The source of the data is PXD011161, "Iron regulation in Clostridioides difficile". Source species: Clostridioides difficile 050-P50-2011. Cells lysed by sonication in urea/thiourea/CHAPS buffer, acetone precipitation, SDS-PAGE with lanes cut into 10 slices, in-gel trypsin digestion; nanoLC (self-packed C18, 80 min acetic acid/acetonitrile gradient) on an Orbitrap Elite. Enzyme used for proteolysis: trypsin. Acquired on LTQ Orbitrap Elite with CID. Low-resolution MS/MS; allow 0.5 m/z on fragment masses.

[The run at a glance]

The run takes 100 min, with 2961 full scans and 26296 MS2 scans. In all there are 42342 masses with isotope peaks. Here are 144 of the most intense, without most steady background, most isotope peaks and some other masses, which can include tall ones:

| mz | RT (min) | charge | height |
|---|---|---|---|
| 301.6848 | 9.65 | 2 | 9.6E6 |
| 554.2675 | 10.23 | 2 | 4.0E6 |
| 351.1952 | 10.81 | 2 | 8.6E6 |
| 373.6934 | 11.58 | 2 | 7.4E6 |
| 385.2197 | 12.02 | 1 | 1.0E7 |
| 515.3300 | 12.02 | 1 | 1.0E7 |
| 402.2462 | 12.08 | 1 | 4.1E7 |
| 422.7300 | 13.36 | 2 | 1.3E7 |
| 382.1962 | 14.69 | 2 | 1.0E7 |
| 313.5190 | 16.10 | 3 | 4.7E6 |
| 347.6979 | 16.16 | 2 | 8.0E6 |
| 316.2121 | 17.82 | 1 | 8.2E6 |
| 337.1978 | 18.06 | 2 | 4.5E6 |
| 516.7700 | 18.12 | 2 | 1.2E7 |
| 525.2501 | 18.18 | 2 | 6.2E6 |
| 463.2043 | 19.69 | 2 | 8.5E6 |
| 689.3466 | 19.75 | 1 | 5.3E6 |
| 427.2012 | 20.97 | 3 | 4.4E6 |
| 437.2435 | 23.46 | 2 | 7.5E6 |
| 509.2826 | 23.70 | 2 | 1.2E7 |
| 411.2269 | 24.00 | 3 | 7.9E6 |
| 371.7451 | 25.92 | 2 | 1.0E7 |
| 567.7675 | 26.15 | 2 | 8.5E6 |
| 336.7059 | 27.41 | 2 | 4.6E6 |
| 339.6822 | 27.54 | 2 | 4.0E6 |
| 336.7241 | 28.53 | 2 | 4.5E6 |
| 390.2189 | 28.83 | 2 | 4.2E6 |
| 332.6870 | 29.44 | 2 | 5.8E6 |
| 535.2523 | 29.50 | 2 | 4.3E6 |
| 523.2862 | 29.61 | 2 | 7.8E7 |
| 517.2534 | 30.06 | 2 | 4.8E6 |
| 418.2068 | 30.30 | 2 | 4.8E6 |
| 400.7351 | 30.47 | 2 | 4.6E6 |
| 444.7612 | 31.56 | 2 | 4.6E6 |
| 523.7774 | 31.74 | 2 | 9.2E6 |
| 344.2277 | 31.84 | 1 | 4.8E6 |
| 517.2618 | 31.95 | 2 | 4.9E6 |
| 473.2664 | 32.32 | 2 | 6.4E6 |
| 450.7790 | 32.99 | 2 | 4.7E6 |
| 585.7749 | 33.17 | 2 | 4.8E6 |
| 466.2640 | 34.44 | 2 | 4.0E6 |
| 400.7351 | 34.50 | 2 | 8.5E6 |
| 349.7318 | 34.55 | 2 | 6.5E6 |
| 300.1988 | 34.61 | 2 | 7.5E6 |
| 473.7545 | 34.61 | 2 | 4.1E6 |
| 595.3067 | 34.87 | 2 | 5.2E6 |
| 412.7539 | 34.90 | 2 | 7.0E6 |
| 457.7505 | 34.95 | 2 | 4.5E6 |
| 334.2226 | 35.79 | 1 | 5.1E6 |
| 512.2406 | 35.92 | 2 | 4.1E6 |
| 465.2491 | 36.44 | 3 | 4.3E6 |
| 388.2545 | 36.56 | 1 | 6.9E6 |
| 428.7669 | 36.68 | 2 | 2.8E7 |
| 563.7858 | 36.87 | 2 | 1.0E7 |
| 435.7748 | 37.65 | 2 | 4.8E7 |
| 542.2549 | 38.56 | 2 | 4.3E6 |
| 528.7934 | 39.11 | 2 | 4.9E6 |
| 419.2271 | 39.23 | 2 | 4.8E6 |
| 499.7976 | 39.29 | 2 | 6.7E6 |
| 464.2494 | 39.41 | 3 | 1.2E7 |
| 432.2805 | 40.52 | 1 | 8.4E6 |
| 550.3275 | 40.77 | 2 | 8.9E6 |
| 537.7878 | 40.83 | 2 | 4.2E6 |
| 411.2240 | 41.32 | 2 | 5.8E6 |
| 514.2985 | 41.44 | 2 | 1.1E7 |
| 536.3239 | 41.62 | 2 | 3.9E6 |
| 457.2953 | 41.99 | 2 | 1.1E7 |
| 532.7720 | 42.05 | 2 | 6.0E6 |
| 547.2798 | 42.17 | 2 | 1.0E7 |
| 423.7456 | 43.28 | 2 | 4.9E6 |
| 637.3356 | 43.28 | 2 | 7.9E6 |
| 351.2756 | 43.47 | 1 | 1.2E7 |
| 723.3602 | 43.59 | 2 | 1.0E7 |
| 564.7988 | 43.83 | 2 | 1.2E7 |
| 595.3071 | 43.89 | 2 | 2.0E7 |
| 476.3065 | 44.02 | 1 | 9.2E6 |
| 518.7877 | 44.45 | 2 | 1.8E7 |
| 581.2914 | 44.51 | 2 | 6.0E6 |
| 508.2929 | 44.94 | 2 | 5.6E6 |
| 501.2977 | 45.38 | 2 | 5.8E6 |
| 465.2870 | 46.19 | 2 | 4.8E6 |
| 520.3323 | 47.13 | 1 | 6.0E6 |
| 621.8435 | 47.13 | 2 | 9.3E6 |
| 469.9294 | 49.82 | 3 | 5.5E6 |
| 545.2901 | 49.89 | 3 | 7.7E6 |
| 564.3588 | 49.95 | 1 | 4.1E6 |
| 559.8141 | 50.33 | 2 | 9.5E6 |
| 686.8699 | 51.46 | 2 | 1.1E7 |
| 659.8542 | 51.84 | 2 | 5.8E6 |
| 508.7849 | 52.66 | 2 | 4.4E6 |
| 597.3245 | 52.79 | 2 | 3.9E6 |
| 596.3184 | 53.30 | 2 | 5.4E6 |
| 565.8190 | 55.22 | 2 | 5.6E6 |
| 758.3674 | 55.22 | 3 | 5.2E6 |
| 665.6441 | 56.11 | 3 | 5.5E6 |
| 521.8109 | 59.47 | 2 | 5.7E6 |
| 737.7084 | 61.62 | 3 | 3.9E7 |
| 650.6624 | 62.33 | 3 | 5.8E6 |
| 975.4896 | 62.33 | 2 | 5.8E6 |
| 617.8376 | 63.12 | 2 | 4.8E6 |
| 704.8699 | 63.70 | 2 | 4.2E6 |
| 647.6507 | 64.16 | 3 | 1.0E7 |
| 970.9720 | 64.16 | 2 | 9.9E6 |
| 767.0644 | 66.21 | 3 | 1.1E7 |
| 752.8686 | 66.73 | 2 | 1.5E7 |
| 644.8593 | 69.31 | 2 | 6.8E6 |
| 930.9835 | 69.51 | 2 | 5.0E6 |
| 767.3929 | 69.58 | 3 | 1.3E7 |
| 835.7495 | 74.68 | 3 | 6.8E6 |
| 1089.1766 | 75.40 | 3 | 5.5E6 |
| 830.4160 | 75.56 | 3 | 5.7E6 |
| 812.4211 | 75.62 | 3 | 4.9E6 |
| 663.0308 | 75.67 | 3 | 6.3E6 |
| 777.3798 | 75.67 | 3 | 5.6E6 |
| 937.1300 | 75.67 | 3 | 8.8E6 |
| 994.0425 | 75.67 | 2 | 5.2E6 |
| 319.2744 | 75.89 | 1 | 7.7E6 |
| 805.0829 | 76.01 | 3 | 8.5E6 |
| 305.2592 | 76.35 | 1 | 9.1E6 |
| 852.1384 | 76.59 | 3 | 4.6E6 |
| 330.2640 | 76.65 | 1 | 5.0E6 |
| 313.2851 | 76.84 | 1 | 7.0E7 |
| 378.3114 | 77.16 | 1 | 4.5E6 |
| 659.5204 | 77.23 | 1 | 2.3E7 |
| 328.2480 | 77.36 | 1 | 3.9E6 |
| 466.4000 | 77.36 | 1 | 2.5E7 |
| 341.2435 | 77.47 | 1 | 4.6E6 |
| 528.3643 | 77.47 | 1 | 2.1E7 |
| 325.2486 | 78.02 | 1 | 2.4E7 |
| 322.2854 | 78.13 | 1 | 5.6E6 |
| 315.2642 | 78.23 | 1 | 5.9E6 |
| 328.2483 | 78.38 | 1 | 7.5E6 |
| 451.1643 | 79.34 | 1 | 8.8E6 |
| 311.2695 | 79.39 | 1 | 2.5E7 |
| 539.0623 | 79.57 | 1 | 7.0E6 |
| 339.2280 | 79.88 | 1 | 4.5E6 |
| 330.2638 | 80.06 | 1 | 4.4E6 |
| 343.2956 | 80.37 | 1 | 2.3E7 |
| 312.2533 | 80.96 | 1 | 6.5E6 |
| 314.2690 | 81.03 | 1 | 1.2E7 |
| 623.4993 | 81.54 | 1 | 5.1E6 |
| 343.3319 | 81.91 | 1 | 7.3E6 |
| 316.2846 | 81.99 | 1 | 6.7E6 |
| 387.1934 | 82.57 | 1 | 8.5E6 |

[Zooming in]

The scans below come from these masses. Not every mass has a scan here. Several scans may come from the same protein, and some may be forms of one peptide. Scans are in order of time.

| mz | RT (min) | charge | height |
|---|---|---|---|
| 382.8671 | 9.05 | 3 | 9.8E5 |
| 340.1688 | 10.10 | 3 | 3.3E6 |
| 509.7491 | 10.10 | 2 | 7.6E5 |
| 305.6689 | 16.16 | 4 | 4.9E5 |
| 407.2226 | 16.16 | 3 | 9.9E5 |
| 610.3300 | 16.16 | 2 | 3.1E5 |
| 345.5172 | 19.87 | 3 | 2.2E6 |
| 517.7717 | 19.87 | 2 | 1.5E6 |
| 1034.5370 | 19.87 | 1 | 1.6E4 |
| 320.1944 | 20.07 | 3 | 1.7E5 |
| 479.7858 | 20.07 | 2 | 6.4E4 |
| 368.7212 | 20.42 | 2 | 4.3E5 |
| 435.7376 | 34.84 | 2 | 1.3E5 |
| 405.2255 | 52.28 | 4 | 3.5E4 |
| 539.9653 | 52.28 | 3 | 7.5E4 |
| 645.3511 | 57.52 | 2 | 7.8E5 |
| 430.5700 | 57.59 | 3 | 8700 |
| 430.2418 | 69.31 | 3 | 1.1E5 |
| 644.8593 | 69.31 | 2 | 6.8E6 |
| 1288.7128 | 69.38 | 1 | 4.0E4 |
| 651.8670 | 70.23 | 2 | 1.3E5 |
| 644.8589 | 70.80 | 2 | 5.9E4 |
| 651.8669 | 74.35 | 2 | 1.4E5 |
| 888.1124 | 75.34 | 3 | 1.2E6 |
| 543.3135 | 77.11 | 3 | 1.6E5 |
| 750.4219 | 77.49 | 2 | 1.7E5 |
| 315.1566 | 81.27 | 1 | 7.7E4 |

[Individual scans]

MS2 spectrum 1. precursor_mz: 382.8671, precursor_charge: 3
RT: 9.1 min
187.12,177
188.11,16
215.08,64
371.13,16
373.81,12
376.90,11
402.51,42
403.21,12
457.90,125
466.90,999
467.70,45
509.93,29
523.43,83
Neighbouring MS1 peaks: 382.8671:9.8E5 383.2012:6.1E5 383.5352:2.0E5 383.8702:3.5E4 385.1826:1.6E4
Fragment ions:
ion	m/z
y7++	466.90
a2	187.12
y7-H2O++	457.90
y8++	523.43
b2	215.08
y6++	402.51
Assignment: TIENDRDRK, probability 0.99

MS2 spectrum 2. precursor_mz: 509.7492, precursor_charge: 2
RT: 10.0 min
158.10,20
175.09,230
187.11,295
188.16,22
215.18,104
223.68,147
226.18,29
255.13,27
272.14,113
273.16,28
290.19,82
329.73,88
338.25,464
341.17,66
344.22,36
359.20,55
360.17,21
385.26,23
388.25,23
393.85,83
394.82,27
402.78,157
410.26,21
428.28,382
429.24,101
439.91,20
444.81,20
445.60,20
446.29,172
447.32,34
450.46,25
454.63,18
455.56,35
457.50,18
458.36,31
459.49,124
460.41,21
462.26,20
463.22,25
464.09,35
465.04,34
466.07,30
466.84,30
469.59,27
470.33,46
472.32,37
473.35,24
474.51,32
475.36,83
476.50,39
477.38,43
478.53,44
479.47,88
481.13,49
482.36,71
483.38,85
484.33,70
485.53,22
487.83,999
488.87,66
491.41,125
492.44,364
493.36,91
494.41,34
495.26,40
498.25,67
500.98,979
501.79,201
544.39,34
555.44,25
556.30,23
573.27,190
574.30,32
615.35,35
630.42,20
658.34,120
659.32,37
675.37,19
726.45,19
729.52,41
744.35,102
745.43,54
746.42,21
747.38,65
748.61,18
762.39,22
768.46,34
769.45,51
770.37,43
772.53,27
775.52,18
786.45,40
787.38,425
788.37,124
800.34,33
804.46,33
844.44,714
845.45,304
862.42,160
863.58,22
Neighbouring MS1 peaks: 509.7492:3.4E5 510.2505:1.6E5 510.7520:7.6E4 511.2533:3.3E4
Relative to scan 1, the neutral mass is about 128.10 Da lighter. Shared peaks include that scan's b2. Shifted by that mass, divided by the ion's charge: that scan's y6++ to 338.25 (y5++ here), y7++ to 402.78 (y6++ here), y8++ to 459.49 (y7++ here).
Fragment ions:
ion	m/z
precursor-H2O++	500.98
b7	844.44
y5++	338.25
y6-NH3	787.38
y3-H2O	428.28
b7 M+1	845.45
a2	187.11
y1	175.09
b5	573.27
y3	446.29
y6++	402.78
y6-NH3 M+1	788.37
y7++	459.49
y5-NH3	658.34
y2-H2O or y4-H2O++	272.14
b2	215.18
y6-H2O++	393.85
y2	290.19
y6-H2O	786.45
y5-NH3 M+1	659.32
b3	344.22
y3 M+1	447.32
y6	804.46
b5 M+1	574.30
Assignment: TIENDRDR, probability 0.99

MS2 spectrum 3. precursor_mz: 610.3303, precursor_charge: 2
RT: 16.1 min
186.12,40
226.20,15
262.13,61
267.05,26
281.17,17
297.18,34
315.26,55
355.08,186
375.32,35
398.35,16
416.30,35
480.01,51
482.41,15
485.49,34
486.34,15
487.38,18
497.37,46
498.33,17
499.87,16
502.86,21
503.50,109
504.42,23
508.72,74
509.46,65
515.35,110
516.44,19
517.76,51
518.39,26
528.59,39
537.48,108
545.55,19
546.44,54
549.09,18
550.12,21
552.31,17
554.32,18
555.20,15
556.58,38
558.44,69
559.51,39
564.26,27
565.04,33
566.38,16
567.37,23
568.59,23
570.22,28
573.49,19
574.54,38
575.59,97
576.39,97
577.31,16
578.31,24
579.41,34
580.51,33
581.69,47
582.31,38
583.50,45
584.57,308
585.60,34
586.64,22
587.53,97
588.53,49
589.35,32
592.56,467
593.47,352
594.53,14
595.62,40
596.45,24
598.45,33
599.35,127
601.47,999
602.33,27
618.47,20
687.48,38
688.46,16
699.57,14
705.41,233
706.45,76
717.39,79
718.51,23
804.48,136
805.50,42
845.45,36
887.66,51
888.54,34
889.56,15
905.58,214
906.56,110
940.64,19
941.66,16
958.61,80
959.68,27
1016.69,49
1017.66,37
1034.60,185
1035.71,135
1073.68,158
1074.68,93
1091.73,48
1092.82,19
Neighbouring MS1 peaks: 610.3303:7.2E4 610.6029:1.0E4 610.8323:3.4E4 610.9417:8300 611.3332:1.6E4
Fragment ions:
ion	m/z
precursor-H2O++	601.47
y6	705.41
y8	905.58
y9	1034.60
b10	1073.68
y7	804.48
y9 M+1	1035.71
b5	515.35
y8 M+1	906.56
y4	503.50
b10++	537.48
b10 M+1	1074.68
b9	958.61
b7	717.39
y6 M+1	706.45
y2	262.13
b3	315.26
b5-H2O	497.37
y7 M+1	805.50
b2	186.12
y6-H2O	687.48
b8	845.45
b4	416.30
y3	375.32
b3-H2O	297.18
b9 M+1	959.68
b7 M+1	718.51
y4 M+1	504.42
y5	618.47
b5 M+1	516.44
Assignment: GKETVSDKIDK, probability 0.99

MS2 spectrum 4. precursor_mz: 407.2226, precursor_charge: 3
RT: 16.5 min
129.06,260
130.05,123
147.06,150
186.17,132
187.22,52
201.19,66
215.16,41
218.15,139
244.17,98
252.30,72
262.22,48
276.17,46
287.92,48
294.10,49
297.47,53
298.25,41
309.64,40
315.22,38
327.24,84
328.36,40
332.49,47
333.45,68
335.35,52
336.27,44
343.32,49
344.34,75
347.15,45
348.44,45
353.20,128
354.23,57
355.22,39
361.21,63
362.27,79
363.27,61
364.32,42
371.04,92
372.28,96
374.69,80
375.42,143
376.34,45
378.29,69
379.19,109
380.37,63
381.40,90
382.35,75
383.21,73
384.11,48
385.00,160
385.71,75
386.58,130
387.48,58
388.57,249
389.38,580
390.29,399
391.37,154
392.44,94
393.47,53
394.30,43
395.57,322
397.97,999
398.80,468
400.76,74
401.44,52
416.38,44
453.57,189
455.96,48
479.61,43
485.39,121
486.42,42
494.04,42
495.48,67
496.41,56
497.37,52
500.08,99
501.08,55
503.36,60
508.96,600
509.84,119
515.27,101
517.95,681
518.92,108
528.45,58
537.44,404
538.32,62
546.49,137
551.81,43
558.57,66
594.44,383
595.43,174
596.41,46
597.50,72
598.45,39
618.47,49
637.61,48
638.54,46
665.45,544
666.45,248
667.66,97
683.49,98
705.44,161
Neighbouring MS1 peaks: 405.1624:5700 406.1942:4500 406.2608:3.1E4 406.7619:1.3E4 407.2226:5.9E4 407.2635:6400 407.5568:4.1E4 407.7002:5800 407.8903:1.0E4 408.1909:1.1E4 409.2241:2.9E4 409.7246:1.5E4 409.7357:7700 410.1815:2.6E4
The same neutral mass as scan 3, in a different charge state and at about the same time. Recurring here: that scan's b4, b5, b10++, y2, y3, y4, y5 and y6.
Fragment ions:
ion	m/z
y9++	517.95
b10++	537.44
y1-H2O	129.06
y10+++	388.57
y8++	453.57
y6	705.44
y1	147.06
y3	375.42
b2	186.17
y6++	353.20
y4-H2O	485.39
b5	515.27
y2-H2O	244.17
y4	503.36
y5	618.47
y2	262.22
y3 M+1	376.34
b4	416.38
b3	315.22
Assignment: GKETVSDKIDK, probability 0.99

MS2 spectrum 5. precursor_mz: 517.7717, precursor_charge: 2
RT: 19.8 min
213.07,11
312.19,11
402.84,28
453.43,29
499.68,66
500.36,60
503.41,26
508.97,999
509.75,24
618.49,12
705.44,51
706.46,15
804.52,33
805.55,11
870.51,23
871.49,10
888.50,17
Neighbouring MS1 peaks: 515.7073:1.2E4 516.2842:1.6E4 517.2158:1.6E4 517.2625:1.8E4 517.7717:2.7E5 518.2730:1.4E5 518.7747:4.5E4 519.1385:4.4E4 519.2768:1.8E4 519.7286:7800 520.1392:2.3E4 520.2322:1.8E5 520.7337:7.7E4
Relative to scan 4, the neutral mass is about 185.12 Da lighter. Shared peaks include that scan's y4, y6 and y8++.
Fragment ions:
ion	m/z
precursor-H2O++	508.97
y6	705.44
y7	804.52
y8++	453.43
y7++	402.84
y4	503.41
b8-H2O	870.51
y6 M+1	706.46
b3-H2O	312.19
y7 M+1	805.55
Assignment: ETVSDKIDK, probability 0.99

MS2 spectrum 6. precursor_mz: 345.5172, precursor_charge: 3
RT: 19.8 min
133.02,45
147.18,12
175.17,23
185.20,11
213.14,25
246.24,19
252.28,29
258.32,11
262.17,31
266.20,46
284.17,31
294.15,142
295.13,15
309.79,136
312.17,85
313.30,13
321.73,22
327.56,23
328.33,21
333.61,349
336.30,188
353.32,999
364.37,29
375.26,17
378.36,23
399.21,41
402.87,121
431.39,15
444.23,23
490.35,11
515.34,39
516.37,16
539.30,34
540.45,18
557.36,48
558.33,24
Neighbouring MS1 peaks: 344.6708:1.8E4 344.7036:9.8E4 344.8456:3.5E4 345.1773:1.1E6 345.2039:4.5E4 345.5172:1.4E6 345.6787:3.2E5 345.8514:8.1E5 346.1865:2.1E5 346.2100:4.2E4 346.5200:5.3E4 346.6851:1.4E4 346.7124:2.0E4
Fragment ions:
ion	m/z
y6++	353.32
y5++	309.79
y7++	402.87
b3-H2O	312.17
b4-H2O	399.21
y2	262.17
y4++	252.28
b2-H2O	213.14
Assignment: ETVSDKIDK, probability 0.99

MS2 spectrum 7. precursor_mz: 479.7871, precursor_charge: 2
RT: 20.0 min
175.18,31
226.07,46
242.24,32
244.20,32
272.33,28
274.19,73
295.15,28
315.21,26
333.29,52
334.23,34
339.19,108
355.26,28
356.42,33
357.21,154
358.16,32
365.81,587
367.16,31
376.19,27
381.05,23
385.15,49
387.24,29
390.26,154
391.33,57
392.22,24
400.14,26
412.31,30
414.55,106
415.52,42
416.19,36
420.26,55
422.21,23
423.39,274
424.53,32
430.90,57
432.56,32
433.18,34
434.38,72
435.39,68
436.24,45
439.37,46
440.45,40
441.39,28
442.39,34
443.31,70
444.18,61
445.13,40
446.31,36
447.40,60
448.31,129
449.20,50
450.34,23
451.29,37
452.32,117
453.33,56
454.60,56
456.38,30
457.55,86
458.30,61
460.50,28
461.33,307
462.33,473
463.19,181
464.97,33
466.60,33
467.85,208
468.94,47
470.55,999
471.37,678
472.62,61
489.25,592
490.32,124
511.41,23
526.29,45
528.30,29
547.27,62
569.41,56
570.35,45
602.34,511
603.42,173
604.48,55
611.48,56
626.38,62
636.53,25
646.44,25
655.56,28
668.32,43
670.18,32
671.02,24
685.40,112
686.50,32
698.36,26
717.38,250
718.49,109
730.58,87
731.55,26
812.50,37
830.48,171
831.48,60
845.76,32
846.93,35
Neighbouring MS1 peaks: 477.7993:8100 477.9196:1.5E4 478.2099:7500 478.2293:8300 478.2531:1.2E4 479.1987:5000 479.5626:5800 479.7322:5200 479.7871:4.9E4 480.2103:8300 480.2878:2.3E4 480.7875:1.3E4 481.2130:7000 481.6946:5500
Fragment ions:
ion	m/z
precursor-H2O++	470.55
y4	489.25
y6++	365.81
y5	602.34
y7++	423.39
y5 M+1	603.42
b3	357.21
y3	390.26
y4 M+1	490.32
b4-H2O	452.32
b3-H2O	339.19
y6	730.58
y3 M+1	391.33
b5	569.41
b3 M+1	358.16
y1	175.18
y6 M+1	731.55
Assignment: IDKIVTNR, probability 0.99

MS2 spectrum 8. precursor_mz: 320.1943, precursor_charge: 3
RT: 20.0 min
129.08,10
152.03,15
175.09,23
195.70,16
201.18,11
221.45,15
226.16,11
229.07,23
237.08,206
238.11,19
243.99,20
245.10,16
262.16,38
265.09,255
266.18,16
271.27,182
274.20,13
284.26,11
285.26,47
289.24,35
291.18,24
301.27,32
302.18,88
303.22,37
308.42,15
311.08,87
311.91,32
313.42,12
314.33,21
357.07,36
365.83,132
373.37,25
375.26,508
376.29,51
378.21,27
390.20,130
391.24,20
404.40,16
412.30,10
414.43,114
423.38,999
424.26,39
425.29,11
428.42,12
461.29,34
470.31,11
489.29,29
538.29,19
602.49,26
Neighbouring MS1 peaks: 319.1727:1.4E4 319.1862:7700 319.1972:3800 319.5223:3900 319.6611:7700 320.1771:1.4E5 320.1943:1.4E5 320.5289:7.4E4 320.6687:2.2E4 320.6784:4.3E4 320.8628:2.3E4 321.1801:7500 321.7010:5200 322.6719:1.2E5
The same neutral mass as scan 7, in a different charge state and at about the same time. The peaks in common include scan 7's y1, y3, y4, y5, y6++ and y7++.
Fragment ions:
ion	m/z
y7++	423.38
y2-H2O	271.27
y6++	365.83
y3	390.20
y7-H2O++	414.43
y5++	302.18
b5++	285.26
y2	289.24
y4	489.29
y5	602.49
y1	175.09
b2	229.07
y3 M+1	391.24
Assignment: IDKIVTNR, probability 0.99

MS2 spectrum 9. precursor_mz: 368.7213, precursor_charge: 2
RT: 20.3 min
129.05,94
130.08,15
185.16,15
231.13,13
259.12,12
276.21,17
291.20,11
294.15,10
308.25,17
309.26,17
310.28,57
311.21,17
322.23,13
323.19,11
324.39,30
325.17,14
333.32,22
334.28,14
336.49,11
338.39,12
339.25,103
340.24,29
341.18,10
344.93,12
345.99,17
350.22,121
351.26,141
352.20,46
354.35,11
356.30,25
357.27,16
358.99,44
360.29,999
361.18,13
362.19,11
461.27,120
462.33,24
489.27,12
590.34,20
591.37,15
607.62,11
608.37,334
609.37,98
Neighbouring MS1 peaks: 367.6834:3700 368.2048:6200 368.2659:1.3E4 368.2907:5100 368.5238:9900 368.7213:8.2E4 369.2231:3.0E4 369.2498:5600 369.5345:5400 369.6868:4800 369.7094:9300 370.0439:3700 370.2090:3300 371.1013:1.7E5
Fragment ions:
ion	m/z
y6	608.37
y5	461.27
y6 M+1	609.37
y1-H2O	129.05
y5 M+1	462.33
b3	333.32
Assignment: KFGLSGK, probability 0.98

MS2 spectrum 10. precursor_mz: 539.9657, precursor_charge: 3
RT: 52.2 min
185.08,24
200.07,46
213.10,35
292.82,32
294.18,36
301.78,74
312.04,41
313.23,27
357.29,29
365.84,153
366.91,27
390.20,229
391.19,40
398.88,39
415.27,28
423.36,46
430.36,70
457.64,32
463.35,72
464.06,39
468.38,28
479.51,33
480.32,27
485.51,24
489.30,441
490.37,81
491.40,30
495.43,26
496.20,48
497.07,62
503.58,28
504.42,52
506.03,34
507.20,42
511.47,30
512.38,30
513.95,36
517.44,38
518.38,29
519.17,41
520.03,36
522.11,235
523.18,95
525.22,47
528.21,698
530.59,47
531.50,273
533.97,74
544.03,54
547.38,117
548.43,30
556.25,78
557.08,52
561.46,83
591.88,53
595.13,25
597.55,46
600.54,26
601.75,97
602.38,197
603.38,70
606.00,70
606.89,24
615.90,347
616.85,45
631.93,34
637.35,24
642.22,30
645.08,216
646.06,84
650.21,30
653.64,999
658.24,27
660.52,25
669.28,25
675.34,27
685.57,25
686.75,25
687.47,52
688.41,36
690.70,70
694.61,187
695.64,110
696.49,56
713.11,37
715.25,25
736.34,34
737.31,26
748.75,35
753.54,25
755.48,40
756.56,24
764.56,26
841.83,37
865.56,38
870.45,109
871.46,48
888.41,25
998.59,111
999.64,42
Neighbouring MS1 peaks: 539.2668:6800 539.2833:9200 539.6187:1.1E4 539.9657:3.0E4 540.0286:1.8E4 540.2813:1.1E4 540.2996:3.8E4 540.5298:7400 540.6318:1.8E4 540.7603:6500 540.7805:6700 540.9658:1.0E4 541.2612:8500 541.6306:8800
Relative to scan 6, the neutral mass is about 583.35 Da heavier. Shifted by that mass, divided by the ion's charge: that scan's y5++ to 601.75 (y10++ here), y6++ to 645.08 (y11++ here), y7++ to 694.61 (y12++ here).
Fragment ions:
ion	m/z
y4	489.30
y3	390.20
y11++	645.08
y5	602.38
y12++	694.61
y6++	365.84
b9-H2O	998.59
b8-H2O	870.45
y10++	601.75
y4 M+1	490.37
y5 M+1	603.38
b8-H2O M+1	871.46
b9-H2O M+1	999.64
y3 M+1	391.19
b8	888.41
Assignment: ETVSDKIDKIVTNR, probability 0.99

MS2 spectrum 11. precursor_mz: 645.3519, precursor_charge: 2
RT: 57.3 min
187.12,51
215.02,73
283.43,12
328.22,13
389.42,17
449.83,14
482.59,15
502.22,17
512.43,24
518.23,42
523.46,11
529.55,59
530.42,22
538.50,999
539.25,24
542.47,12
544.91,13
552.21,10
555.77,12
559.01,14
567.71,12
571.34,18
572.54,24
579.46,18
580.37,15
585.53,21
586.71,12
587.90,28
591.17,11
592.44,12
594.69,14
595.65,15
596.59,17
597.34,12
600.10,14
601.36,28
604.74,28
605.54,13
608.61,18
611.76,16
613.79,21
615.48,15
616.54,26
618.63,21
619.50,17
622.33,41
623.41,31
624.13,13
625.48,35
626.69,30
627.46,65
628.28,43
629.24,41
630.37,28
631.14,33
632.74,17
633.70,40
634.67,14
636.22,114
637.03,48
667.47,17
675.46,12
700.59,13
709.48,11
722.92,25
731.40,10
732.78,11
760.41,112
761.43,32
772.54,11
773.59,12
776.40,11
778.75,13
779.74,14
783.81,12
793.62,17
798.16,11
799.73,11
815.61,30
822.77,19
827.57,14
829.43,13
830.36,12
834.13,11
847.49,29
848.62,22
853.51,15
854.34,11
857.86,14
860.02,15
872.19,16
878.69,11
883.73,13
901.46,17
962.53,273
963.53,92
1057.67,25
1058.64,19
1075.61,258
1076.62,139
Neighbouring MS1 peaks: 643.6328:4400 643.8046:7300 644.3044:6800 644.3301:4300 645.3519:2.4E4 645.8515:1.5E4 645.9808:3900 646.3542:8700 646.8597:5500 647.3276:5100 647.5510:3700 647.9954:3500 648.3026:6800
Fragment ions:
ion	m/z
y9++	538.50
y8	962.53
y9	1075.61
y9 M+1	1076.62
precursor-H2O++	636.22
y6	760.41
y8 M+1	963.53
b2	215.02
a2	187.12
y4	518.23
b6-H2O	625.48
y6 M+1	761.43
y7	847.49
y9-H2O	1057.67
b5-H2O	512.43
y9-H2O M+1	1058.64
Assignment: TILN[Deamidated]SIEEITR, probability 0.98

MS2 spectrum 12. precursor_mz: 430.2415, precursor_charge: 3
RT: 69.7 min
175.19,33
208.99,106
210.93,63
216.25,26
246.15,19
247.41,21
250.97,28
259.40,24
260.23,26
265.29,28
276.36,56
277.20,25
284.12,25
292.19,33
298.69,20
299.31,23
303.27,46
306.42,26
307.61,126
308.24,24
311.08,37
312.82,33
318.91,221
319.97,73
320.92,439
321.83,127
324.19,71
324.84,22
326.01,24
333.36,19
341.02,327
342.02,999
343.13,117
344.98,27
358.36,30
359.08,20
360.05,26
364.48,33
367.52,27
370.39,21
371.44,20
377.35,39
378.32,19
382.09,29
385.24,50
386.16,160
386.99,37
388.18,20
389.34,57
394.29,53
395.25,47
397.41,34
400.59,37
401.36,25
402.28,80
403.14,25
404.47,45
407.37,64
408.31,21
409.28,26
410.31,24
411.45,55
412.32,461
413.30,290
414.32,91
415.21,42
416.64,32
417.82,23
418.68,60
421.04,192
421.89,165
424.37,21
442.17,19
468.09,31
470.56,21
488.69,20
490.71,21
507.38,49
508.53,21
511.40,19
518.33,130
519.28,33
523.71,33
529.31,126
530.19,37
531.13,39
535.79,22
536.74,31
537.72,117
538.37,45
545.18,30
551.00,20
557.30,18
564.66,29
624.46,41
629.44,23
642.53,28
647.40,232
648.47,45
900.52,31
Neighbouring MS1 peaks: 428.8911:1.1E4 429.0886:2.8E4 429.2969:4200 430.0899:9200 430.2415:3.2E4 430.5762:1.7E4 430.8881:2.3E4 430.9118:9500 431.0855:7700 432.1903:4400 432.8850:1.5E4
Fragment ions:
ion	m/z
y5	647.40
b7++	386.16
y4	518.33
b5	529.31
y9++	537.72
y3	389.34
y5 M+1	648.47
b5 M+1	530.19
y4 M+1	519.28
y1	175.19
b8	900.52
b6	642.53
Assignment: TILNSIEEITR, probability 0.90

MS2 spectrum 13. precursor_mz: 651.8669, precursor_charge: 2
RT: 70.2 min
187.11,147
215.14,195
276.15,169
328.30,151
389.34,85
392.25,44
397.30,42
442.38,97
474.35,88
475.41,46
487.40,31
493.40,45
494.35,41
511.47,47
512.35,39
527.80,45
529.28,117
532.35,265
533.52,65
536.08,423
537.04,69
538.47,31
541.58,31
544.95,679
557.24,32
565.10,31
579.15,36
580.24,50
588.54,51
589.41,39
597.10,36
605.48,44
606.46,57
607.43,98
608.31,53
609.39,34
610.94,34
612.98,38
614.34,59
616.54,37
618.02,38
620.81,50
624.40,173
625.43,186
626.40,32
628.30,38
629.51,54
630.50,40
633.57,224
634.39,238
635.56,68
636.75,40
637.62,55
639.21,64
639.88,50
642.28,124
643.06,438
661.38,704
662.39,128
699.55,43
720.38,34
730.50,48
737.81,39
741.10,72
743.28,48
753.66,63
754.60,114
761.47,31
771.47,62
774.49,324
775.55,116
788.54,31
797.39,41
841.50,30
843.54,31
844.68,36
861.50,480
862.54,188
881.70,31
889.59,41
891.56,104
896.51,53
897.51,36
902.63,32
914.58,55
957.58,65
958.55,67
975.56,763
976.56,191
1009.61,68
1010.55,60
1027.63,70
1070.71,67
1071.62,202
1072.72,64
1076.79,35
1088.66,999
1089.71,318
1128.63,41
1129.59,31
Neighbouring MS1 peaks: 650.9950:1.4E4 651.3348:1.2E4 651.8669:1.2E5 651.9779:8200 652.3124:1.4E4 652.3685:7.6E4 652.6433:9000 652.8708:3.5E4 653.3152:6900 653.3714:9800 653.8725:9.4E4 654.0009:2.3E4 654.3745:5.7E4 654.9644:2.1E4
Against scan 12, this peptide measures about 14.02 Da heavier. Shared peaks include scan 12's b5, b6 and y3. Moved by the same mass, divided by the ion's charge: scan 12's b8 to 914.58, y4 to 532.35, y5 to 661.38, y9++ to 544.95.
Fragment ions:
ion	m/z
y9	1088.66
y8	975.56
y5	661.38
y9++	544.95
y7	861.50
precursor-H2O++	643.06
y6	774.49
y9 M+1	1089.71
y4	532.35
y9-NH3	1071.62
b2	215.14
y8 M+1	976.56
y7 M+1	862.54
b6-NH3	625.43
b6-H2O	624.40
y2	276.15
b3	328.30
a2	187.11
y5 M+1	662.39
b6	642.28
b5	529.28
y6 M+1	775.55
b4	442.38
y3	389.34
b9	1027.63
b9-H2O	1009.61
y8-NH3	958.55
y9-H2O	1070.71
y4 M+1	533.52
y8-H2O	957.58
y9-NH3 M+1	1072.72
b7	771.47
b8	914.58
b8-H2O	896.51
b10	1128.63
b6-NH3 M+1	626.40
y7-H2O	843.54
b10 M+1	1129.59
Assignment: TILNSIEE[Methyl]ITR, probability 0.90

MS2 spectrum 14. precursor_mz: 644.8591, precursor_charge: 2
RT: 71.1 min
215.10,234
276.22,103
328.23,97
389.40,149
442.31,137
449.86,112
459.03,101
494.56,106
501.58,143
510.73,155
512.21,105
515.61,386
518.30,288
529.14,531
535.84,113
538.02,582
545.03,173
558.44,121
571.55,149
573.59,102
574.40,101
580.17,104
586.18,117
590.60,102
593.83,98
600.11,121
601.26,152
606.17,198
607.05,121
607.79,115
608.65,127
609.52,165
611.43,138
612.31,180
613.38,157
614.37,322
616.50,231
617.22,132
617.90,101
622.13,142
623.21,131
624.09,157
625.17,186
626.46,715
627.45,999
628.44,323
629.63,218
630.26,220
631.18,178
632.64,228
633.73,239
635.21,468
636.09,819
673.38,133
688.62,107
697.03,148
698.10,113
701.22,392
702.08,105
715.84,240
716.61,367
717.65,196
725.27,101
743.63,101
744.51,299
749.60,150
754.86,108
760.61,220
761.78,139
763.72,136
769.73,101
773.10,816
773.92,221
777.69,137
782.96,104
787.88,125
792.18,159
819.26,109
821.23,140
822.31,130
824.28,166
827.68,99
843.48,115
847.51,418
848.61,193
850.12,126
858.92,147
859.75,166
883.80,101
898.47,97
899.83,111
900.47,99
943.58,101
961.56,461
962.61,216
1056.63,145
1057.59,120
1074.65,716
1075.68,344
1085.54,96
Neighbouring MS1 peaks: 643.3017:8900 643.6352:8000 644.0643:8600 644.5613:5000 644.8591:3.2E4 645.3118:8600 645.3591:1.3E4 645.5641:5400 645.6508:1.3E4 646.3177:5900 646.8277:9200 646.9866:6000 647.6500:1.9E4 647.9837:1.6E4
The same neutral mass as scan 12, at another charge. Recurring here: scan 12's b8, y3, y4 and y9++.
Fragment ions:
ion	m/z
precursor-H2O++	636.09
y9	1074.65
y9++	538.02
y8	961.56
y7	847.51
y9 M+1	1075.68
y4	518.30
b2	215.10
y8 M+1	962.61
y7 M+1	848.61
y3	389.40
y9-H2O	1056.63
b4	442.31
y2	276.22
b8	900.47
b3	328.23
Assignment: TILNSIEEITR, probability 0.99

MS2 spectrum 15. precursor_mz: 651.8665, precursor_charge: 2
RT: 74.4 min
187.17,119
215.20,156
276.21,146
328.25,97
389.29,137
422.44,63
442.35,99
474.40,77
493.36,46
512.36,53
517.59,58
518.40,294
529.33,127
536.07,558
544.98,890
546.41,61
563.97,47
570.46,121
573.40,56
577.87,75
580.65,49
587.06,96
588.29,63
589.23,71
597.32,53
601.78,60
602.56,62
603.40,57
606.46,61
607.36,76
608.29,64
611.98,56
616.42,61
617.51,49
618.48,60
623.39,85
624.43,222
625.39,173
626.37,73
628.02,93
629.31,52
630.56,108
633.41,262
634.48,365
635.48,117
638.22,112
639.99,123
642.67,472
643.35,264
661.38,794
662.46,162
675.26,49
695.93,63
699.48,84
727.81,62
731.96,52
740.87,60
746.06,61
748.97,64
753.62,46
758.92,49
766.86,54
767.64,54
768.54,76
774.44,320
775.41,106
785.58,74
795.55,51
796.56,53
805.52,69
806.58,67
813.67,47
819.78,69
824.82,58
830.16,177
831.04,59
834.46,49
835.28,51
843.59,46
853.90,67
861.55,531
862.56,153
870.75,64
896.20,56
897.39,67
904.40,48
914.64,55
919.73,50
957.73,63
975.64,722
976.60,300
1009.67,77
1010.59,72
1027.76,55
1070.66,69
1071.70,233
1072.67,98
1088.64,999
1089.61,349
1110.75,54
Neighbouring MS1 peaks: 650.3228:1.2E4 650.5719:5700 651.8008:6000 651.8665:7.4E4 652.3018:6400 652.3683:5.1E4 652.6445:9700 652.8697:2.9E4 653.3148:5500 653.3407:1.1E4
Same precursor as scan 13, but 4 min later. A modification may sit on another residue here, which would move the fragments between the two sites. Recurring here: scan 13's y2, y3, y5, y6, y7, y8, y9 and y9++.
Fragment ions:
ion	m/z
y9	1088.64
y9++	544.98
y5	661.38
y8	975.64
y7	861.55
precursor-H2O++	642.67
y9 M+1	1089.61
y6	774.44
y8 M+1	976.60
y4	518.40
y9-NH3	1071.70
b6-H2O	624.43
y5 M+1	662.46
b2	215.20
y7 M+1	862.56
y2	276.21
y3	389.29
b5	529.33
a2	187.17
y6 M+1	775.41
b4	442.35
y9-NH3 M+1	1072.67
b3	328.25
b9-H2O	1009.67
b7-NH3	768.54
b7	785.58
y9-H2O	1070.66
b8	914.64
b5-NH3	512.36
y7-H2O	843.59
Assignment: TILNSIE[Methyl]EITR, probability 0.90

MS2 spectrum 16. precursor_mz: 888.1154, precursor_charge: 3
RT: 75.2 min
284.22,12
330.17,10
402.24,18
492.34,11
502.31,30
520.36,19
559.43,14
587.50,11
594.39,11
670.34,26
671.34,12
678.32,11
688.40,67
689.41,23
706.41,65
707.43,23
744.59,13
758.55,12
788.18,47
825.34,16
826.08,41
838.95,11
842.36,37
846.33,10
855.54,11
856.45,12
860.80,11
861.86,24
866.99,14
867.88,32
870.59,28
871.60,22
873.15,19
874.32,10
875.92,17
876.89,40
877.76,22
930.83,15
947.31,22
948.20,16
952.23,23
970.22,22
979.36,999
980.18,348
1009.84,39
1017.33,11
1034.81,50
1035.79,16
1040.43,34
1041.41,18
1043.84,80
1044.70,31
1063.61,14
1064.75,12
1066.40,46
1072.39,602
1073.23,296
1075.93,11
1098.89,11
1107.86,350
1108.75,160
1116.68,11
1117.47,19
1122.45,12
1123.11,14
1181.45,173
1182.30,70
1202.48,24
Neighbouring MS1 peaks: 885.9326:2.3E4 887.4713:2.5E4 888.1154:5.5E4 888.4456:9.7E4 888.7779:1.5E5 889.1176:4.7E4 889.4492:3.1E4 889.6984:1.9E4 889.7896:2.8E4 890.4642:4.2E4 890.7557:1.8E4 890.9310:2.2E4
Fragment ions:
ion	m/z
y17++	979.36
y19++	1072.39
y20++	1107.86
y21++	1181.45
y18++	1043.84
b7-H2O	688.40
b7	706.41
y9	1040.43
b5-H2O	502.31
b7 M+1	707.43
b7-H2O M+1	689.41
y9 M+1	1041.41
Assignment: TSLFAGEPSPFVM[Oxidation]ELPQYHIPSAK, probability 0.90

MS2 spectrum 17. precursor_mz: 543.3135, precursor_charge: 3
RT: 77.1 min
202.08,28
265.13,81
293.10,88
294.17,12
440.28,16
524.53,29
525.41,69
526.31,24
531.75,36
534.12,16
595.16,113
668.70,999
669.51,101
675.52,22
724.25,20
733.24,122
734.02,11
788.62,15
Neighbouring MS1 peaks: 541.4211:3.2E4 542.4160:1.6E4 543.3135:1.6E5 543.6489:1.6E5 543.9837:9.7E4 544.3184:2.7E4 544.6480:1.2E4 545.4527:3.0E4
Fragment ions:
ion	m/z
y12++	668.70
y13++	733.24
y11++	595.16
b2	293.10
a2	265.13
a4	525.41
y6	675.52
b3	440.28
y7	788.62
Assignment: YEFISSIISSIIKK, probability 0.90

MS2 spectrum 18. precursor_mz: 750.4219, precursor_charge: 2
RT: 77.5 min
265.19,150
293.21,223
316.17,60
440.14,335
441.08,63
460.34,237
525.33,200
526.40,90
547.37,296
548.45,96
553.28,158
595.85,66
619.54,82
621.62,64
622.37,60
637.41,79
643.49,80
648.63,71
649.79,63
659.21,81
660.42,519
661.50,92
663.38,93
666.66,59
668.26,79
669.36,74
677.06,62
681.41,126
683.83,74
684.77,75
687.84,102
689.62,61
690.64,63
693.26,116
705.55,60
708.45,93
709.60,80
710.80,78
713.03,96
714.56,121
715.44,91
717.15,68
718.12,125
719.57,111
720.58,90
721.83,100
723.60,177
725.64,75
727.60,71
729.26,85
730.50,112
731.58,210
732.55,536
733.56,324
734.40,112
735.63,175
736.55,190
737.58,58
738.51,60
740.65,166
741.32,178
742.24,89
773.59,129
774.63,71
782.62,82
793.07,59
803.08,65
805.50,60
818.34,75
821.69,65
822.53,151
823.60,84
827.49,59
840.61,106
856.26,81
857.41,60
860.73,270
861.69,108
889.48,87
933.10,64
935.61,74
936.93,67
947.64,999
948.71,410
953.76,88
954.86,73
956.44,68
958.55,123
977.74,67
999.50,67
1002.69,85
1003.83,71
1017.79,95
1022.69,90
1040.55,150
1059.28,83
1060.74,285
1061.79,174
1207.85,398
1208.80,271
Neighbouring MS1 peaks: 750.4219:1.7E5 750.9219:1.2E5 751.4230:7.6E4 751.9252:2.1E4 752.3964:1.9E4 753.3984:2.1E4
Against scan 17, this peptide measures about 128.09 Da lighter. Recurring here: that scan's b2 and b3. Moved by the same mass: scan 17's y6 to 547.37 (y5 here), y7 to 660.42 (y6 here).
Fragment ions:
ion	m/z
y9	947.64
y6	660.42
y9 M+1	948.71
y11	1207.85
b3	440.14
y5	547.37
y10	1060.74
y11 M+1	1208.80
y4	460.34
b2	293.21
a4	525.33
precursor-H2O++	741.32
y10 M+1	1061.79
b4	553.28
b7-H2O	822.53
a2	265.19
b9	1040.55
y7	773.59
y5 M+1	548.45
y6 M+1	661.50
b7-H2O M+1	823.60
b8-H2O	935.61
y7 M+1	774.63
b3 M+1	441.08
b5-H2O	622.37
Assignment: YEFISSIISSIIK, probability 0.99

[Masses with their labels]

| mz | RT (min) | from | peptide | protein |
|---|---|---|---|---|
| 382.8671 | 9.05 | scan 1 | TIENDRDRK | feoB1 |
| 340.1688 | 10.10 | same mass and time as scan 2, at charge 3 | TIENDRDR | feoB1 |
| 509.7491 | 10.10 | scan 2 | TIENDRDR | feoB1 |
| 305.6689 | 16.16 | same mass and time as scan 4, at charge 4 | GKETVSDKIDK | feoB1 |
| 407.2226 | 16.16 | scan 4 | GKETVSDKIDK | feoB1 |
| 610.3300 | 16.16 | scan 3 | GKETVSDKIDK | feoB1 |
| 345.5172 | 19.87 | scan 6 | ETVSDKIDK | feoB1 |
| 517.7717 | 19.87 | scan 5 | ETVSDKIDK | feoB1 |
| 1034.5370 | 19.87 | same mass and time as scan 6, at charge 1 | ETVSDKIDK | feoB1 |
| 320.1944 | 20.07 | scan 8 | IDKIVTNR | feoB1 |
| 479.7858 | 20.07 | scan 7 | IDKIVTNR | feoB1 |
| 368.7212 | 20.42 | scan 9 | KFGLSGK | feoB1 |
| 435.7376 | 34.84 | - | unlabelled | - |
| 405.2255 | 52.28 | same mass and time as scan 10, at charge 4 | ETVSDKIDKIVTNR | feoB1 |
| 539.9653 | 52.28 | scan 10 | ETVSDKIDKIVTNR | feoB1 |
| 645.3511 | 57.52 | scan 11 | TILN[Deamidated]SIEEITR | feoB1 |
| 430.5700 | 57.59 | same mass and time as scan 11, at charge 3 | TILN[Deamidated]SIEEITR | feoB1 |
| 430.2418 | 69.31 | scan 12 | TILNSIEEITR | feoB1 |
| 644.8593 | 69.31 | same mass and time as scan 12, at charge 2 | TILNSIEEITR | feoB1 |
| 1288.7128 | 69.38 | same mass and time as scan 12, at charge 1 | TILNSIEEITR | feoB1 |
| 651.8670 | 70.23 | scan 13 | TILNSIEE[Methyl]ITR | feoB1 |
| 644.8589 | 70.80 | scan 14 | TILNSIEEITR | feoB1 |
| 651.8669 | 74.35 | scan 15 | TILNSIE[Methyl]EITR | feoB1 |
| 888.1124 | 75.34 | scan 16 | TSLFAGEPSPFVM[Oxidation]ELPQYHIPSAK | feoB1 |
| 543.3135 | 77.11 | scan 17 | YEFISSIISSIIKK | feoB1 |
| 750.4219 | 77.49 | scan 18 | YEFISSIISSIIK | feoB1 |
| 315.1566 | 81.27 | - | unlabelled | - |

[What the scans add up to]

- Scans 1, 2, 3, 4, 5, 6, 7, 8, 9, 10, 11, 12, 13, 14, 15, 16, 17 and 18: 11 peptides of Ferrous iron transport protein B (feoB1, Q18BZ8). These scans cover residues 222-232, 251-264, 268-283, 390-396, 417-425 and 479-502 of its 718 residues.